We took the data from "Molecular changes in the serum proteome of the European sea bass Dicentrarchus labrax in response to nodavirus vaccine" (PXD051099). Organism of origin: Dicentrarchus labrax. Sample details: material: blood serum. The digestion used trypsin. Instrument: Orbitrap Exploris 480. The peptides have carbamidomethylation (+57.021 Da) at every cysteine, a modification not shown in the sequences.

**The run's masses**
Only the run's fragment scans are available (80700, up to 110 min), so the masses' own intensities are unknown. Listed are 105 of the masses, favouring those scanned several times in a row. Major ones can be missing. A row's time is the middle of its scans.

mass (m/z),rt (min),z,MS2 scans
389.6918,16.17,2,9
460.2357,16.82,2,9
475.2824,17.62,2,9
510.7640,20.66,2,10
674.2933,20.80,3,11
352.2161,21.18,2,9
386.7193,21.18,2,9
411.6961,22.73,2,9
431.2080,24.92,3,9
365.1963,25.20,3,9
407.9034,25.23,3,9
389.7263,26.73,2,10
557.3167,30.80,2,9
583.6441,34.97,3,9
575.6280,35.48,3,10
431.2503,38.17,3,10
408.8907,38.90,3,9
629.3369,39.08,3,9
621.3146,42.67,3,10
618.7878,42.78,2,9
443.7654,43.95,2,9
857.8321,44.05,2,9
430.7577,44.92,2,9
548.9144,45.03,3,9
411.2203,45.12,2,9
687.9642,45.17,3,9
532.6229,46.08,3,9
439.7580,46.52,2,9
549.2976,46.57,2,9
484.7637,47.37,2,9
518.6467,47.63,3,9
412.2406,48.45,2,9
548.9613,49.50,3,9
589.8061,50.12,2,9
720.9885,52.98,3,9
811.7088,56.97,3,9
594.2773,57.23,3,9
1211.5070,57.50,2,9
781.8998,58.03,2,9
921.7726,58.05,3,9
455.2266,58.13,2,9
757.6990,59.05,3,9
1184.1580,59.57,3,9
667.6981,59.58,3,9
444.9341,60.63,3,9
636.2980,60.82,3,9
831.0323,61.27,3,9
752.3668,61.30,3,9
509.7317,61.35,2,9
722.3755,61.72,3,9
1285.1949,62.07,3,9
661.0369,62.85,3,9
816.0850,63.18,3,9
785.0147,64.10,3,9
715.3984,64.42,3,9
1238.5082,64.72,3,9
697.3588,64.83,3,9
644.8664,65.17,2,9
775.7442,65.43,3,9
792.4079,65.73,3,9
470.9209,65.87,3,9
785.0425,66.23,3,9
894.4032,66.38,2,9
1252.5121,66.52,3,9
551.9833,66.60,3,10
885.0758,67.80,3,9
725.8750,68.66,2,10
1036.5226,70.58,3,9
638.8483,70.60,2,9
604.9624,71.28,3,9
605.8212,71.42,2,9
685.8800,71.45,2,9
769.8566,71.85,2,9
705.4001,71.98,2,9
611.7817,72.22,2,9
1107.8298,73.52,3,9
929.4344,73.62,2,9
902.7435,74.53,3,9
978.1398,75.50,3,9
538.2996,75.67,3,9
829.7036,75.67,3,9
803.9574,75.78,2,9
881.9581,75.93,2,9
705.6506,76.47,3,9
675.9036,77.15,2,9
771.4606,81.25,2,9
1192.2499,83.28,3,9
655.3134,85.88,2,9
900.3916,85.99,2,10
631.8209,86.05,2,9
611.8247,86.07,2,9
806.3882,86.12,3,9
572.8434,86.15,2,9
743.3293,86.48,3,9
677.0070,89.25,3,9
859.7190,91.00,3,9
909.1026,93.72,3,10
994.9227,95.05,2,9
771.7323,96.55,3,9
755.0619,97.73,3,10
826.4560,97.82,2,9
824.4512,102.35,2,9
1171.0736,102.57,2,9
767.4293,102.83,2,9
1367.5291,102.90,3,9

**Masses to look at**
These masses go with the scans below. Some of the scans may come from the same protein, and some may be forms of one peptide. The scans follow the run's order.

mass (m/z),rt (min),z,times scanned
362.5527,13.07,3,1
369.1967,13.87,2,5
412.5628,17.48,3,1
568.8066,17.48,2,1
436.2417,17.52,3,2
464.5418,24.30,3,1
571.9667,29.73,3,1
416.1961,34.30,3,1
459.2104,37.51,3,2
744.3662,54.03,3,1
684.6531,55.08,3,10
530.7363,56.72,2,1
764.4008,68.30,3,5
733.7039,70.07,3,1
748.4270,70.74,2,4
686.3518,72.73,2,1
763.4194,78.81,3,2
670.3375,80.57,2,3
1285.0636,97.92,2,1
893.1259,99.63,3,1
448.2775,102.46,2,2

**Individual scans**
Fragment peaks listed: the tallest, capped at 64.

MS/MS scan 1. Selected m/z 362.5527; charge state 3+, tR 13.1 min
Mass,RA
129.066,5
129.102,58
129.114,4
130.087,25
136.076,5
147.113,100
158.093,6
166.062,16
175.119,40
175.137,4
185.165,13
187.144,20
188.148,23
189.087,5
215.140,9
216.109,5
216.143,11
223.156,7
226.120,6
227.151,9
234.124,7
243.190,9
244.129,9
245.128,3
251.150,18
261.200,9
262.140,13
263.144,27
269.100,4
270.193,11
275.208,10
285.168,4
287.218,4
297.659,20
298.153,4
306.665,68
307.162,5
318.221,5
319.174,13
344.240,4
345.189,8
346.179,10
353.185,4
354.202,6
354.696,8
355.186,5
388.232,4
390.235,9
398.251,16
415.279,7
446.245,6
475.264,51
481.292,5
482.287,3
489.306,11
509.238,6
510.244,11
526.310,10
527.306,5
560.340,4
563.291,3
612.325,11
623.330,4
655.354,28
Proposed peptide: RIQQAVDKK
Assignment confidence: 99%
Protein: Beta-enolase (A0A8P4GFY3)
Peak labels:
mz,ion
147.113,y1
129.102,y1-H2O
130.087,y1-NH3
398.251,b3
270.193,b2
489.306,y4
275.208,y2
526.310,b4
390.235,y3
560.340,y5
129.114,a1

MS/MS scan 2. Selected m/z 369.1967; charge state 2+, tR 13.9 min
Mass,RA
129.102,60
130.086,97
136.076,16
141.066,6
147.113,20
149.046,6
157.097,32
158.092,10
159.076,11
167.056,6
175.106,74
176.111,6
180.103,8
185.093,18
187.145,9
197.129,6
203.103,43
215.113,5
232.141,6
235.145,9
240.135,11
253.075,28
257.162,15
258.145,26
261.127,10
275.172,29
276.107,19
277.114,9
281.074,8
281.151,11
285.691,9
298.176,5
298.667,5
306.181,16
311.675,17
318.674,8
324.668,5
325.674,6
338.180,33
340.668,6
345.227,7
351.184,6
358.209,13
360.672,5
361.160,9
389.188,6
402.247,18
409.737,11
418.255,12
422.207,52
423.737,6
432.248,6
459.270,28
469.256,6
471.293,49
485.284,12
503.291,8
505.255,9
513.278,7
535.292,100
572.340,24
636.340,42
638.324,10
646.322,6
Proposed peptide: TTLGSMK
Assignment confidence: 55%
Protein: Putative nuclease HARBI1 (HARBI1, E6ZH11), if the peptide is right
Peak labels:
mz,ion
535.292,y5
130.086,y1-NH3
175.106,a2
129.102,y1-H2O
422.207,y4
203.103,b2
636.340,y6
258.145,int. LGS
147.113,y1
185.093,b2-H2O
240.135,int. LGS-H2O
261.127,y2-NH3
318.674,y6^2+
389.188,int. LGSM
176.111,a2 13C
298.176,b3-H2O

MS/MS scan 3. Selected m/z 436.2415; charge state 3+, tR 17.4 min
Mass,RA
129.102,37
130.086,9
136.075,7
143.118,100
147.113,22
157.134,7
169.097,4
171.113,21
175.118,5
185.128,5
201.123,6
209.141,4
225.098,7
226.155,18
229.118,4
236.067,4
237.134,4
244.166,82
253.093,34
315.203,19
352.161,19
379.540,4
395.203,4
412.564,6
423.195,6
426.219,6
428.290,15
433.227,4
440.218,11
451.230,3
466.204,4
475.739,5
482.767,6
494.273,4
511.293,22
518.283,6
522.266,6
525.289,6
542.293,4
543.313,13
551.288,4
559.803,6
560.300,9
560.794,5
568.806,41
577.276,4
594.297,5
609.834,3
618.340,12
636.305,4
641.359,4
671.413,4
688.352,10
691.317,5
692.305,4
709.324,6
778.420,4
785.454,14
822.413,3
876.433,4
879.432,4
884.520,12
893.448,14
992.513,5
Proposed peptide: AVDHVNKDIAPK
Assignment confidence: 99%
Protein: Beta-enolase (A0A8P4GFY3)
Peak labels:
mz,ion
143.118,a2
244.166,y2
568.806,y10^2+
129.102,y1-H2O
253.093,int. DH
511.293,y9^2+
147.113,y1
171.113,b2
315.203,y3
352.161,int. VDH
226.155,y2-H2O
428.290,y4
785.454,y7
543.313,y5
618.340,y11^2+
884.520,y8
440.218,b8^2+
130.086,y1-NH3
157.134,int. IA-CO
225.098,int. DH-CO
423.195,b4
522.266,b5
559.803,y10-H2O^2+
201.123,int. DI-CO
412.564,y11^3+
992.513,b9
185.128,int. IA
636.305,b6
671.413,y6
466.204,int. DHVN
395.203,a4
379.540,y10^3+
879.432,b8
494.273,a5
237.134,int. HV
229.118,int. DI
209.141,int. HV-CO
169.097,int. AP
451.230,int. VDHV

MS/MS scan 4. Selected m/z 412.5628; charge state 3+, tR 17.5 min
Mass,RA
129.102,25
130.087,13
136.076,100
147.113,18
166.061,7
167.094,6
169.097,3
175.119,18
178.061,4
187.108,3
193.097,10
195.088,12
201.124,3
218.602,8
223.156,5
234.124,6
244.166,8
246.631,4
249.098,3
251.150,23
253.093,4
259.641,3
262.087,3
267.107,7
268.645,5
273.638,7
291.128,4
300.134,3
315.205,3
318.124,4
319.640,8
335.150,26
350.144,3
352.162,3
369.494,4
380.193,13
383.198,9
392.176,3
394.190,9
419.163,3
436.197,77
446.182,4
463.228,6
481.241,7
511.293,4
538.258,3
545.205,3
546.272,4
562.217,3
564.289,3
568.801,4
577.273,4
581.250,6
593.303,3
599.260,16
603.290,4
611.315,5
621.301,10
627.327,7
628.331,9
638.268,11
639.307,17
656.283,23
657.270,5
Relative to scan 3, the neutral mass is about 71.04 Da lighter. Recurring here: scan 3's y1, y2, y3, y9^2+ and y10^2+. Moved by the same mass: that scan's b4 to 352.162 (b3 here).
Proposed peptide: VDHVNKDIAPK
Assignment confidence: 70%
Protein: Beta-enolase (A0A8P4GFY3), if the peptide is right
Peak labels:
mz,ion
129.102,y1-H2O
147.113,y1
130.087,y1-NH3
244.166,y2
568.801,y10^2+
511.293,y9^2+
315.205,y3
352.162,b3
187.108,a2

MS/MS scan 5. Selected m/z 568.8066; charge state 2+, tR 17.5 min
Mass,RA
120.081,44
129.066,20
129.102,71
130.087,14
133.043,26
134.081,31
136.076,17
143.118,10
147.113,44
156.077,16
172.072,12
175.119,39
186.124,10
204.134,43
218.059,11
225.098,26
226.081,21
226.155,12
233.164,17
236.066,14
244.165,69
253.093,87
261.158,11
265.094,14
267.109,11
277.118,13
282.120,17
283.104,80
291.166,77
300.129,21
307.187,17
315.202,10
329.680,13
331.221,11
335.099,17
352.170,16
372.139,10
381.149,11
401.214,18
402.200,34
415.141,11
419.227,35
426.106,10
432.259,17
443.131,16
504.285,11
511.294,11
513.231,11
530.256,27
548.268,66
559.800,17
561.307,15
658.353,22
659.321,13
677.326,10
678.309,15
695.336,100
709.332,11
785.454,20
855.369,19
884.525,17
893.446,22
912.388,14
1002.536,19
Against scan 3, the neutral mass is about 170.10 Da lighter. Recurring here: scan 3's y1, y2, y3, y7, y8 and y9^2+. Moved by the same mass: scan 3's b4 to 253.093 (b2 here), b8 to 709.332 (b6 here).
Proposed peptide: DHVNKDIAPK
Assignment confidence: 99%
Protein: Beta-enolase (A0A8P4GFY3)
Peak labels:
mz,ion
253.093,b2
129.102,y1-H2O
244.165,y2
147.113,y1
225.098,a2
893.446,b8
785.454,y7
884.525,y8
559.800,p-H2O^2+
130.087,y1-NH3
226.155,y2-H2O
511.294,y9^2+
709.332,b6
315.202,y3

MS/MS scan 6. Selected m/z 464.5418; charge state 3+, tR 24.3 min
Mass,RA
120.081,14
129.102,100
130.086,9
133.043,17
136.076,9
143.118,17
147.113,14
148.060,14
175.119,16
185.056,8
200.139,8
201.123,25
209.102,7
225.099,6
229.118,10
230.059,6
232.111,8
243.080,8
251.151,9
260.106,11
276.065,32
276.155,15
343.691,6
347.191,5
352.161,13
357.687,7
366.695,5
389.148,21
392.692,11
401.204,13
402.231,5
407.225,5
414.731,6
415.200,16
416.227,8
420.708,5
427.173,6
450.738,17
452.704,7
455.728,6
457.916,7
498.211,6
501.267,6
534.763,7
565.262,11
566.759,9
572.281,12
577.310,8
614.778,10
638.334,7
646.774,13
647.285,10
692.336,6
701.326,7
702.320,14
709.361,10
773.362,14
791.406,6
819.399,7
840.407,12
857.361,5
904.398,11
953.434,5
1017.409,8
Proposed peptide: VCDLMAHM(+15.99)AAKE
Assignment confidence: 80%
Other contenders: VCDLMAHMASKE (confidence 15%)
More than one peptide fits the precursor and some of the fragments.
Protein: Glyceraldehyde-3-phosphate dehydrogenase (A0A8C4DCF7), if the peptide is right
Peak labels (first sequence):
mz,ion
133.043,immonium C(cam)
276.155,y2
702.320,y6
773.362,y7
148.060,y1
401.204,y4-NH3
646.774,y11^2+
840.407,y8-CH4SO
904.398,y8
260.106,b2
565.262,y5
709.361,y7-CH4SO
614.778,y11-CH4SO^2+
566.759,y10^2+
232.111,a2
534.763,y10-CH4SO^2+
452.704,y8^2+
501.267,y5-CH4SO
347.191,y3

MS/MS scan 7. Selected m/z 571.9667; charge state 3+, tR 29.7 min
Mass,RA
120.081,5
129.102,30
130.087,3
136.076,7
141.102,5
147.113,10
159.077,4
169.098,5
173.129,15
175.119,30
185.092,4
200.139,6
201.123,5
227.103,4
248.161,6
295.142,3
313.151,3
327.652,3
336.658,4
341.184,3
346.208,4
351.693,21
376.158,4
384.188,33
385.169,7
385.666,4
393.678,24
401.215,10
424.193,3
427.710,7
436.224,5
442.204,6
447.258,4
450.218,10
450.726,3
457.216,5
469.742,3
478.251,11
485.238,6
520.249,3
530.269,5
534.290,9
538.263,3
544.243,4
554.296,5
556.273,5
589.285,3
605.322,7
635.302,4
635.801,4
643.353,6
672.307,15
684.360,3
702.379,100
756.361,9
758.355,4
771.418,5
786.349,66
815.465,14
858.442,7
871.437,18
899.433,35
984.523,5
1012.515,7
Proposed peptide: DGRGASQNIIPASTGAAK
Assignment confidence: 99%
Protein: Glyceraldehyde-3-phosphate dehydrogenase (A0A8C4DCF7)
Peak labels:
mz,ion
702.379,y8
786.349,b8
899.433,b9
129.102,y1-H2O
393.678,b8^2+
351.693,y8^2+
871.437,a9
672.307,b7
815.465,y9
450.218,b9^2+
147.113,y1
534.290,y6
1012.515,b10
605.322,y7
385.169,b8-NH3^2+
200.139,y2-H2O
485.238,int. PASTGA
984.523,a10
457.216,b5
141.102,int. PA-CO
201.123,y2-NH3
771.418,y16^2+
169.098,int. PA
758.355,a8
159.077,int. AS
447.258,y5
346.208,y4
544.243,b6
336.658,b7^2+
130.087,y1-NH3
327.652,b7-H2O^2+
684.360,y8-H2O

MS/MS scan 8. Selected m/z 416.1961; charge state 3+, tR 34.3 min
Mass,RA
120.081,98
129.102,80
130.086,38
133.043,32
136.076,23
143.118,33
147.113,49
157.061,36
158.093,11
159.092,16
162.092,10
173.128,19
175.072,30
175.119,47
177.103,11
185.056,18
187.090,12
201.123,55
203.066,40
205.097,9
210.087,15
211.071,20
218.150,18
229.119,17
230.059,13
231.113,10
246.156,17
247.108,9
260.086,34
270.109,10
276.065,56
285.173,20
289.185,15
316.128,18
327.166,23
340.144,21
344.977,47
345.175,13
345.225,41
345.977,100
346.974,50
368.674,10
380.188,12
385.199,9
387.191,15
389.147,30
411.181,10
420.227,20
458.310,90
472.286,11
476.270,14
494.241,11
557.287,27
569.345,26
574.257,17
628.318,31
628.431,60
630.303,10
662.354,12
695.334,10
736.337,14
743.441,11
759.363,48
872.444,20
Proposed peptide: VCDLMAHMAAK
Assignment confidence: 99%
Protein: Glyceraldehyde-3-phosphate dehydrogenase (A0A8C4DCF7)
Peak labels:
mz,ion
129.102,y1-H2O
201.123,y2-NH3
147.113,y1
759.363,y7
130.086,y1-NH3
133.043,immonium C(cam)
628.318,y6
389.147,int. CDL
557.287,y5
340.144,int. MAH
872.444,y8
420.227,y4
218.150,y2
574.257,y10^2+
289.185,y3
380.188,y7^2+
494.241,y9^2+
411.181,int. AHMA
Likely co-fragmented peptide: SDGLLVAR [z=2] - y1 175.119, b2 203.066, y2 246.156, b3 260.086, y3 345.225, y4 458.310, y7 743.441

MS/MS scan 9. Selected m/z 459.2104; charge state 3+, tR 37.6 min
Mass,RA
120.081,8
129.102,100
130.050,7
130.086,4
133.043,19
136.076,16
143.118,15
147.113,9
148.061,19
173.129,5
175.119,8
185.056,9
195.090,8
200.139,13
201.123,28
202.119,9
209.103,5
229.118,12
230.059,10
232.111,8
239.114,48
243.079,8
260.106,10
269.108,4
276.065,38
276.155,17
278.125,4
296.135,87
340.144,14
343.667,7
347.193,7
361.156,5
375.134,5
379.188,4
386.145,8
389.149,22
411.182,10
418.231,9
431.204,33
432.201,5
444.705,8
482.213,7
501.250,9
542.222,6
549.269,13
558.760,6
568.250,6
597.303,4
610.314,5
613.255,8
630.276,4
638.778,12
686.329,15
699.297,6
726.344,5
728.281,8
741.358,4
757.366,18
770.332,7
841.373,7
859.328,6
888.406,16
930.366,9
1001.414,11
Against scan 8, this peptide measures about 129.04 Da heavier. Shifted by that mass: scan 8's y1 to 276.155 (y2 here), y2 to 347.193 (y3 here), y3 to 418.231 (y4 here), y4 to 549.269 (y5 here), y5 to 686.329 (y6 here).
Proposed peptide: VCDLMAHMAAKE
Assignment confidence: 99%
Protein: Glyceraldehyde-3-phosphate dehydrogenase (A0A8C4DCF7)
Peak labels:
mz,ion
389.149,int. CDL
148.061,y1
133.043,immonium C(cam)
757.366,y7
276.155,y2
888.406,y8
686.329,y6
340.144,int. MAH
549.269,y5
638.778,y11^2+
411.182,int. AHMA
260.106,b2
501.250,y9^2+
418.231,y4
444.705,y8^2+
232.111,a2
343.667,y6^2+
347.193,y3
130.050,y1-H2O
558.760,y10^2+
375.134,b3
379.188,y7^2+

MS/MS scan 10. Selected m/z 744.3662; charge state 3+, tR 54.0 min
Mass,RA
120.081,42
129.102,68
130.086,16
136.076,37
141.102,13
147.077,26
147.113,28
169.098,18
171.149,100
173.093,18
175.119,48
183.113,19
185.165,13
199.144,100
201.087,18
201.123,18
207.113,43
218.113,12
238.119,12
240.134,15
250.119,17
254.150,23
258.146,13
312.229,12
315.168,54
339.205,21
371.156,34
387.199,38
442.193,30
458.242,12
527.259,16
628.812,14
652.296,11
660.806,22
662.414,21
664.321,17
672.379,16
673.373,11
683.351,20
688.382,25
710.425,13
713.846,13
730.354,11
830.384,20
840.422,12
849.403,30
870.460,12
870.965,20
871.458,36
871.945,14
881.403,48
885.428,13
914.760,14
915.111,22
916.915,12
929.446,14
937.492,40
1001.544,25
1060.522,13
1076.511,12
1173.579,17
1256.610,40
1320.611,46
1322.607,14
Proposed peptide: VVISAPSADAPM(+15.99)FVM(+15.99)GVNHEK
Assignment confidence: 99%
Protein: Glyceraldehyde-3-phosphate dehydrogenase (A0A8C4DCF7)
Peak labels:
mz,ion
199.144,b2
171.149,a2
129.102,y1-H2O
881.403,y16^2+
1320.611,y11
207.113,y3^2+
120.081,immonium F
1256.610,y11-CH4SO
371.156,int. PSAD
849.403,y16-CH4SO^2+
442.193,int. PSADA
147.113,y1
660.806,y11^2+
830.384,y7
683.351,y6
527.259,y4
130.086,y1-NH3
929.446,y8
628.812,y11-CH4SO^2+
258.146,y2-H2O
312.229,b3
916.915,y17^2+
652.296,y11-NH3^2+

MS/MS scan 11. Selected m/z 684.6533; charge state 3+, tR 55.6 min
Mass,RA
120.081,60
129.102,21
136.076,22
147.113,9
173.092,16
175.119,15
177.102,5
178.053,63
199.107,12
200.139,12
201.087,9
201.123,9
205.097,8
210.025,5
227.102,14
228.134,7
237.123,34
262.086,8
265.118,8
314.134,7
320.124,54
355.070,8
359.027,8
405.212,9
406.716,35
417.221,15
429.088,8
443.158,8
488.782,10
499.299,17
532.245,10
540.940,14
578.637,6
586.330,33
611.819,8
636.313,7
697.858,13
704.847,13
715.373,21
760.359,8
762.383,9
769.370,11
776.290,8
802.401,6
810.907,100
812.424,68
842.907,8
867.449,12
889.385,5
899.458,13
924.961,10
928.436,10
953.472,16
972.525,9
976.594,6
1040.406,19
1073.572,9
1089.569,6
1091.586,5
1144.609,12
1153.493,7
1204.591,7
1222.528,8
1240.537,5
Proposed peptide: unassigned

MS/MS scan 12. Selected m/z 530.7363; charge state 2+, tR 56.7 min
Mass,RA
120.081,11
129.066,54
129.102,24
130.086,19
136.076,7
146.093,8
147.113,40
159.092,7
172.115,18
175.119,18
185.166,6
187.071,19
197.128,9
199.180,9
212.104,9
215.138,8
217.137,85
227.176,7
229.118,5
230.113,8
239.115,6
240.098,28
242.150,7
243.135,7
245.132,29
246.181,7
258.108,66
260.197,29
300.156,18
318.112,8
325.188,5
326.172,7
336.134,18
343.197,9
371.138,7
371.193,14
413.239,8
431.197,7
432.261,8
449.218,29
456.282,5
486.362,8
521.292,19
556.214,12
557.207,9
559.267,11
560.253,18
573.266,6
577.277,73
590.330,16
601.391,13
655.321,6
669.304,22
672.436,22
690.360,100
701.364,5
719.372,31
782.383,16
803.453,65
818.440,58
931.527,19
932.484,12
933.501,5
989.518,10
Proposed peptide: not identified

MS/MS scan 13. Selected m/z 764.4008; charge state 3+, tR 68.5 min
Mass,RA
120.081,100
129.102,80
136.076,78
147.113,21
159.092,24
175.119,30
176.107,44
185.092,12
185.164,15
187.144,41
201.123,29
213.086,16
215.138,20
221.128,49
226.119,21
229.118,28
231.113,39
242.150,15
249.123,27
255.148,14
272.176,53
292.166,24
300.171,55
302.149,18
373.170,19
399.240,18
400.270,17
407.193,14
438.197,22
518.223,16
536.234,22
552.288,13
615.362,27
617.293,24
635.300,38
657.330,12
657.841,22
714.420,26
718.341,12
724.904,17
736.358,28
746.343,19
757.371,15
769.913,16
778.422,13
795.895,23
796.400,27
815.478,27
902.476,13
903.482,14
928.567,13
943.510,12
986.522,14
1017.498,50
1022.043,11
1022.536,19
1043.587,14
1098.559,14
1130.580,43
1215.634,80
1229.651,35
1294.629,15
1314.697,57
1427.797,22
Proposed peptide: FTASTDIQIVGDDLTVTNPKR
Assignment confidence: 99%
Protein: Beta-enolase (A0A8P4GFY3)
Peak labels:
mz,ion
120.081,immonium F
1215.634,y11
1314.697,y12
221.128,a2
231.113,b2-H2O
175.119,y1
736.358,b7
249.123,b2
615.362,y5
815.478,y7
714.420,y6
292.166,a3
1427.797,y13
399.240,y7-H2O^2+
302.149,b3-H2O
400.270,y3
769.913,y14-NH3^2+
1043.587,y9
407.193,b4
986.522,y18^2+
778.422,y14^2+
928.567,y8
718.341,b7-H2O
1022.043,y19^2+

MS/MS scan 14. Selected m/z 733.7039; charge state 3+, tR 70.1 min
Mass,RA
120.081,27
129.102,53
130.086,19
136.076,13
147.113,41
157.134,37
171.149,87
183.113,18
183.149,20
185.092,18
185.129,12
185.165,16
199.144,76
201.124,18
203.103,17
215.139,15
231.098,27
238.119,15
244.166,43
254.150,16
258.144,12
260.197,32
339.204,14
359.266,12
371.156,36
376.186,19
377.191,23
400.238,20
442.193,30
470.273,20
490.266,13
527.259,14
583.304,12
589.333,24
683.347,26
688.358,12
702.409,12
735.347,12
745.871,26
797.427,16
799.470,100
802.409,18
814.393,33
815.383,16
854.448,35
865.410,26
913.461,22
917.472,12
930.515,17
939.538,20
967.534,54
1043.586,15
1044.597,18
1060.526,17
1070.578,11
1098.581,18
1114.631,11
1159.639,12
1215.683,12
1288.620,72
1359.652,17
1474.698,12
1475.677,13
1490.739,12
Relative to scan 10, the neutral mass is about 31.99 Da lighter. The peaks in common include that scan's b2, y1, y4 and y6. Shifted by that mass, divided by the ion's charge: that scan's y11 to 1288.620, y16^2+ to 865.410.
Proposed peptide: VVISAPSADAPMFVMGVNHEK
Assignment confidence: 99%
Protein: Glyceraldehyde-3-phosphate dehydrogenase (A0A8C4DCF7)
Peak labels:
mz,ion
171.149,a2
199.144,b2
1288.620,y11
129.102,y1-H2O
147.113,y1
371.156,int. PSAD
814.393,y7
442.193,int. PSADA
120.081,immonium F
683.347,y6
865.410,y16^2+
913.461,y8
130.086,y1-NH3
1359.652,y12
1060.526,y9
527.259,y4
1474.698,y13
258.144,y2-H2O

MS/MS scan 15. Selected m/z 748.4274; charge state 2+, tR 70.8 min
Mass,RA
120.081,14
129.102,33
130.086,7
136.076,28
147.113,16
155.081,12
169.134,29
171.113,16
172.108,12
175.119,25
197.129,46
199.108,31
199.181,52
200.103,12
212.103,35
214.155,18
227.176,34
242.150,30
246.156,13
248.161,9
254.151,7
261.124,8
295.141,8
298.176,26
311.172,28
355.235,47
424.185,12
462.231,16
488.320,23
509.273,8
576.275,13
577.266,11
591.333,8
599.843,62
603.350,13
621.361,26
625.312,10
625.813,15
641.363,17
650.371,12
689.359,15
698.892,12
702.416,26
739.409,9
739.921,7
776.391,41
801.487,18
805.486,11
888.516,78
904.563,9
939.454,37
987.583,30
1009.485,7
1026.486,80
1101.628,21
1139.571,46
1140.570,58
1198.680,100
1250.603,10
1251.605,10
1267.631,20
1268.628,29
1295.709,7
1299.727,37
Proposed peptide: VPTPNVSVVDLTVR
Assignment confidence: 99%
Protein: Glyceraldehyde-3-phosphate dehydrogenase (A0A8C4DCF7)
Peak labels:
mz,ion
1198.680,y11
888.516,y8
599.843,y11^2+
197.129,b2
1299.727,y12
987.583,y9
169.134,a2
311.172,int. PNV
298.176,b3
702.416,y6
175.119,y1
488.320,y4
1101.628,y10
801.487,y7
641.363,y12-H2O^2+
603.350,y5
698.892,y13^2+
650.371,y12^2+
591.333,y11-NH3^2+
509.273,b5
739.921,p-NH3^2+
Likely co-fragmented peptide: ILQLSYSLNSEAR [z=2] - b2 227.176, y2 246.156, b3 355.235, y4 462.231, y5 576.275, y6 689.359, y7 776.391, y8 939.454, y9 1026.486, y10 1139.571, y11 1267.631

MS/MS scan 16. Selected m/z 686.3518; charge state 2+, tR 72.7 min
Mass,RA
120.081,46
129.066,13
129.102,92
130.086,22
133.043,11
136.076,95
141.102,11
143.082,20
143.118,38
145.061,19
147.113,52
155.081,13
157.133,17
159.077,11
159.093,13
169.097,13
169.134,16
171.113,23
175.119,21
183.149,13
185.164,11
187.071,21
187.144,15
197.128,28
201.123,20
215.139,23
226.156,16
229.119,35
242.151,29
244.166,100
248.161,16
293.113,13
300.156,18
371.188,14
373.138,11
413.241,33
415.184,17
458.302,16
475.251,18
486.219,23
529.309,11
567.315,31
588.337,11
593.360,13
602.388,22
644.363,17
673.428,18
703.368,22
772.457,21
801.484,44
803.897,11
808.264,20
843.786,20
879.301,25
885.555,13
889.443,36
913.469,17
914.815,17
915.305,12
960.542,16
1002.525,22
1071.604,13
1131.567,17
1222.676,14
Proposed peptide: none found

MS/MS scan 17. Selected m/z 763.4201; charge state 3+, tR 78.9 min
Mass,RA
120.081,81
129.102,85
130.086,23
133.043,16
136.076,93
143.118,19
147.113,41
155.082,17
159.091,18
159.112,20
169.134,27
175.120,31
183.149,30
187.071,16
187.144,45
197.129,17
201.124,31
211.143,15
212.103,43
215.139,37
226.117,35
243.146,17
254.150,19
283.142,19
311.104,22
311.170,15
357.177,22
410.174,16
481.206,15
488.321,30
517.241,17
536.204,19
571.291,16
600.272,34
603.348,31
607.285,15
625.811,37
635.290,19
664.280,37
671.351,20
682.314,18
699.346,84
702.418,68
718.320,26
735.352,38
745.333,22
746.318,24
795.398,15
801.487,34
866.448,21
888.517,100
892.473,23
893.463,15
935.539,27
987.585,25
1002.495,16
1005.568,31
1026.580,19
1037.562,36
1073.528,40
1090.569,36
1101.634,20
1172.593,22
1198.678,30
Against scan 15, the neutral mass is about 792.40 Da heavier. The peaks in common include that scan's y4, y5, y6, y7, y8, y9, y10 and y11. Shifted by that mass: scan 15's b3 to 1090.569 (b10 here).
Proposed peptide: LTGM(+15.99)AFRVPTPNVSVVDLTVR
Assignment confidence: 99%
Protein: Glyceraldehyde-3-phosphate dehydrogenase (A0A8C4DCF7)
Peak labels:
mz,ion
888.517,y8
120.081,immonium F
702.418,y6
187.144,a2
215.139,b2
1090.569,b10
1037.562,y19^2+
801.487,y7
603.348,y5
175.120,y1
1005.568,y19-CH4SO^2+
488.321,y4
1198.678,y11
935.539,y17^2+
987.585,y9
892.473,b8
1101.634,y10
254.150,b3-H2O
1026.580,b10-CH4SO
197.129,b2-H2O
311.170,int. PNV

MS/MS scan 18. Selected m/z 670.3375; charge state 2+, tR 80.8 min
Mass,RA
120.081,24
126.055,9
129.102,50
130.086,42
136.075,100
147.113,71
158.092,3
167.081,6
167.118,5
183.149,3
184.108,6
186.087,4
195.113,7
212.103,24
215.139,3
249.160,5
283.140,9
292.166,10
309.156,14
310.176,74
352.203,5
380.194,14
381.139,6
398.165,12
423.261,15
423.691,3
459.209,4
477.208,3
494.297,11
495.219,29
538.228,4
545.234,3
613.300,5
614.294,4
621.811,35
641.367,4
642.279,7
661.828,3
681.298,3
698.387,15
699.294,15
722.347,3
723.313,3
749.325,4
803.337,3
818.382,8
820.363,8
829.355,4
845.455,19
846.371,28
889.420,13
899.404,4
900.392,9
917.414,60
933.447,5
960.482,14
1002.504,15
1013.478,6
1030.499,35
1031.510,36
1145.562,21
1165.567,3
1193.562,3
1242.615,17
Proposed peptide: no peptide assigned

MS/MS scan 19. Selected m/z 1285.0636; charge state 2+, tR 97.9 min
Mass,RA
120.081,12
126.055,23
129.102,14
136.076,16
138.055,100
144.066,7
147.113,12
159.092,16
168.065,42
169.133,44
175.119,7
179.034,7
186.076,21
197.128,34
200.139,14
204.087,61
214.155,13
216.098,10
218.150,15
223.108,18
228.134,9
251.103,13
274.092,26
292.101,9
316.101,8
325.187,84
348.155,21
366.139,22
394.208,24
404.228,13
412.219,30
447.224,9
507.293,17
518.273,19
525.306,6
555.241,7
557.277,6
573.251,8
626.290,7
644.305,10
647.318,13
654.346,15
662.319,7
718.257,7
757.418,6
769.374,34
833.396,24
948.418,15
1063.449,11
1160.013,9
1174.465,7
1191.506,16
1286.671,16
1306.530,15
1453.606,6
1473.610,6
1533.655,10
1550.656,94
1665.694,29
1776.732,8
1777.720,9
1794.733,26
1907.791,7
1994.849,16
Proposed peptide: SYPVQSIEDPFDQDDWENWAK
Assignment confidence: 99%
Protein: Beta-enolase (A0A8P4GFY3)
Peak labels:
mz,ion
1550.656,y12
325.187,int. PVQ
169.133,int. PV-CO
197.128,int. PV
412.219,int. PVQS
1665.694,y13
1794.733,y14
833.396,y6
348.155,b3
518.273,y4
223.108,a2
1191.506,y9
159.092,immonium W
1994.849,y16
136.076,immonium Y
1306.530,y10
948.418,y7
654.346,int. PVQSIE
218.150,y2
200.139,y2-H2O
129.102,y1-H2O
251.103,b2
647.318,y5
404.228,y3
120.081,immonium F
147.113,y1
1063.449,y8
644.305,b6-H2O
216.098,int. QS
1777.720,y14-H2O 13C
228.134,int. VQ
447.224,b4
1160.013,y19^2+
1776.732,y14-H2O
1907.791,y15
662.319,b6
557.277,b5-H2O
525.306,int. PVQSI
1453.606,y11

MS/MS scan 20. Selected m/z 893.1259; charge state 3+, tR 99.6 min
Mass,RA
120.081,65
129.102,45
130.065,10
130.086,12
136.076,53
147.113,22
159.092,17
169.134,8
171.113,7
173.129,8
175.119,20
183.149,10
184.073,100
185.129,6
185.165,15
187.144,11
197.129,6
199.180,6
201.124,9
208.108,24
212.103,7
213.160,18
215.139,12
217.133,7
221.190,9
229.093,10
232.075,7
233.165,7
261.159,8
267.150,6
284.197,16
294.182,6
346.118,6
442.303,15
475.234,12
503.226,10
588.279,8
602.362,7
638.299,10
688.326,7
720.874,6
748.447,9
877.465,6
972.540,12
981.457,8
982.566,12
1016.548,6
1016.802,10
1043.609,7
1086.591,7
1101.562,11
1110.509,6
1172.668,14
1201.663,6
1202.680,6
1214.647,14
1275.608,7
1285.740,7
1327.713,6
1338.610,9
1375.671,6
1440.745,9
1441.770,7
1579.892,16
Proposed peptide: KVEIVAINDPFIDLEYMVYMFK
Assignment confidence: 90%
Protein: Glyceraldehyde-3-phosphate dehydrogenase (A0A8C4DCF7)
Peak labels:
mz,ion
120.081,immonium F
136.076,immonium Y
129.102,y1-H2O
147.113,y1
284.197,int. IVA
130.086,y1-NH3
982.566,b9
1338.610,y10
981.457,y7
1110.509,y8
294.182,y2

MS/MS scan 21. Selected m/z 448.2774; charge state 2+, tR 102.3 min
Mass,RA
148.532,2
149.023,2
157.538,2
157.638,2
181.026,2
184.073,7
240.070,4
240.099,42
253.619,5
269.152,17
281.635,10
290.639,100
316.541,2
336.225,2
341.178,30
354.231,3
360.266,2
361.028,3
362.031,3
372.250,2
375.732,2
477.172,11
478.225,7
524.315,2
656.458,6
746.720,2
Proposed peptide: unknown

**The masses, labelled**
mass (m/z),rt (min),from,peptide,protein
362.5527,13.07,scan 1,RIQQAVDKK,Beta-enolase (A0A8P4GFY3)
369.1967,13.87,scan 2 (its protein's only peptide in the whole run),TTLGSMK (uncertain),"HARBI1, if the peptide is right (rests on one peptide)"
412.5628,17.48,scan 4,VDHVNKDIAPK (uncertain),"Beta-enolase (A0A8P4GFY3), if the peptide is right"
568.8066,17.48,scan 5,DHVNKDIAPK,Beta-enolase (A0A8P4GFY3)
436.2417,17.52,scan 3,AVDHVNKDIAPK,Beta-enolase (A0A8P4GFY3)
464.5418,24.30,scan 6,VCDLMAHM(+15.99)AAKE (uncertain),"Glyceraldehyde-3-phosphate dehydrogenase (A0A8C4DCF7), if the peptide is right"
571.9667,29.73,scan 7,DGRGASQNIIPASTGAAK,Glyceraldehyde-3-phosphate dehydrogenase (A0A8C4DCF7)
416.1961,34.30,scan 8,VCDLMAHMAAK,Glyceraldehyde-3-phosphate dehydrogenase (A0A8C4DCF7)
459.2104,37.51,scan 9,VCDLMAHMAAKE,Glyceraldehyde-3-phosphate dehydrogenase (A0A8C4DCF7)
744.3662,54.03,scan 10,VVISAPSADAPM(+15.99)FVM(+15.99)GVNHEK,Glyceraldehyde-3-phosphate dehydrogenase (A0A8C4DCF7)
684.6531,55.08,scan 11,not assigned,-
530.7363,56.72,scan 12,not assigned,-
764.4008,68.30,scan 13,FTASTDIQIVGDDLTVTNPKR,Beta-enolase (A0A8P4GFY3)
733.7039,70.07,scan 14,VVISAPSADAPMFVMGVNHEK,Glyceraldehyde-3-phosphate dehydrogenase (A0A8C4DCF7)
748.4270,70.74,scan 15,VPTPNVSVVDLTVR,Glyceraldehyde-3-phosphate dehydrogenase (A0A8C4DCF7)
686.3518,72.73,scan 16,not assigned,-
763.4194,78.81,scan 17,LTGM(+15.99)AFRVPTPNVSVVDLTVR,Glyceraldehyde-3-phosphate dehydrogenase (A0A8C4DCF7)
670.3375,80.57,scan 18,not assigned,-
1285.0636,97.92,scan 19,SYPVQSIEDPFDQDDWENWAK,Beta-enolase (A0A8P4GFY3)
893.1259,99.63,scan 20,KVEIVAINDPFIDLEYMVYMFK,Glyceraldehyde-3-phosphate dehydrogenase (A0A8C4DCF7)
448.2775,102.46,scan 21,not assigned,-

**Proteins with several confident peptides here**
- Scans 1, 3, 5, 13 and 19: 5 peptides of Beta-enolase (A0A8P4GFY3). These scans cover residues 65-76 and 267-316 of its 415 residues. Scan 4 may belong here too.
- Scans 7, 8, 9, 10, 14, 15, 17 and 20: 7 peptides of Glyceraldehyde-3-phosphate dehydrogenase (A0A8C4DCF7). These scans cover residues 56-77, 148-168, 227-244, 257-277 and 353-364 of its 364 residues. Scan 6 may belong here too.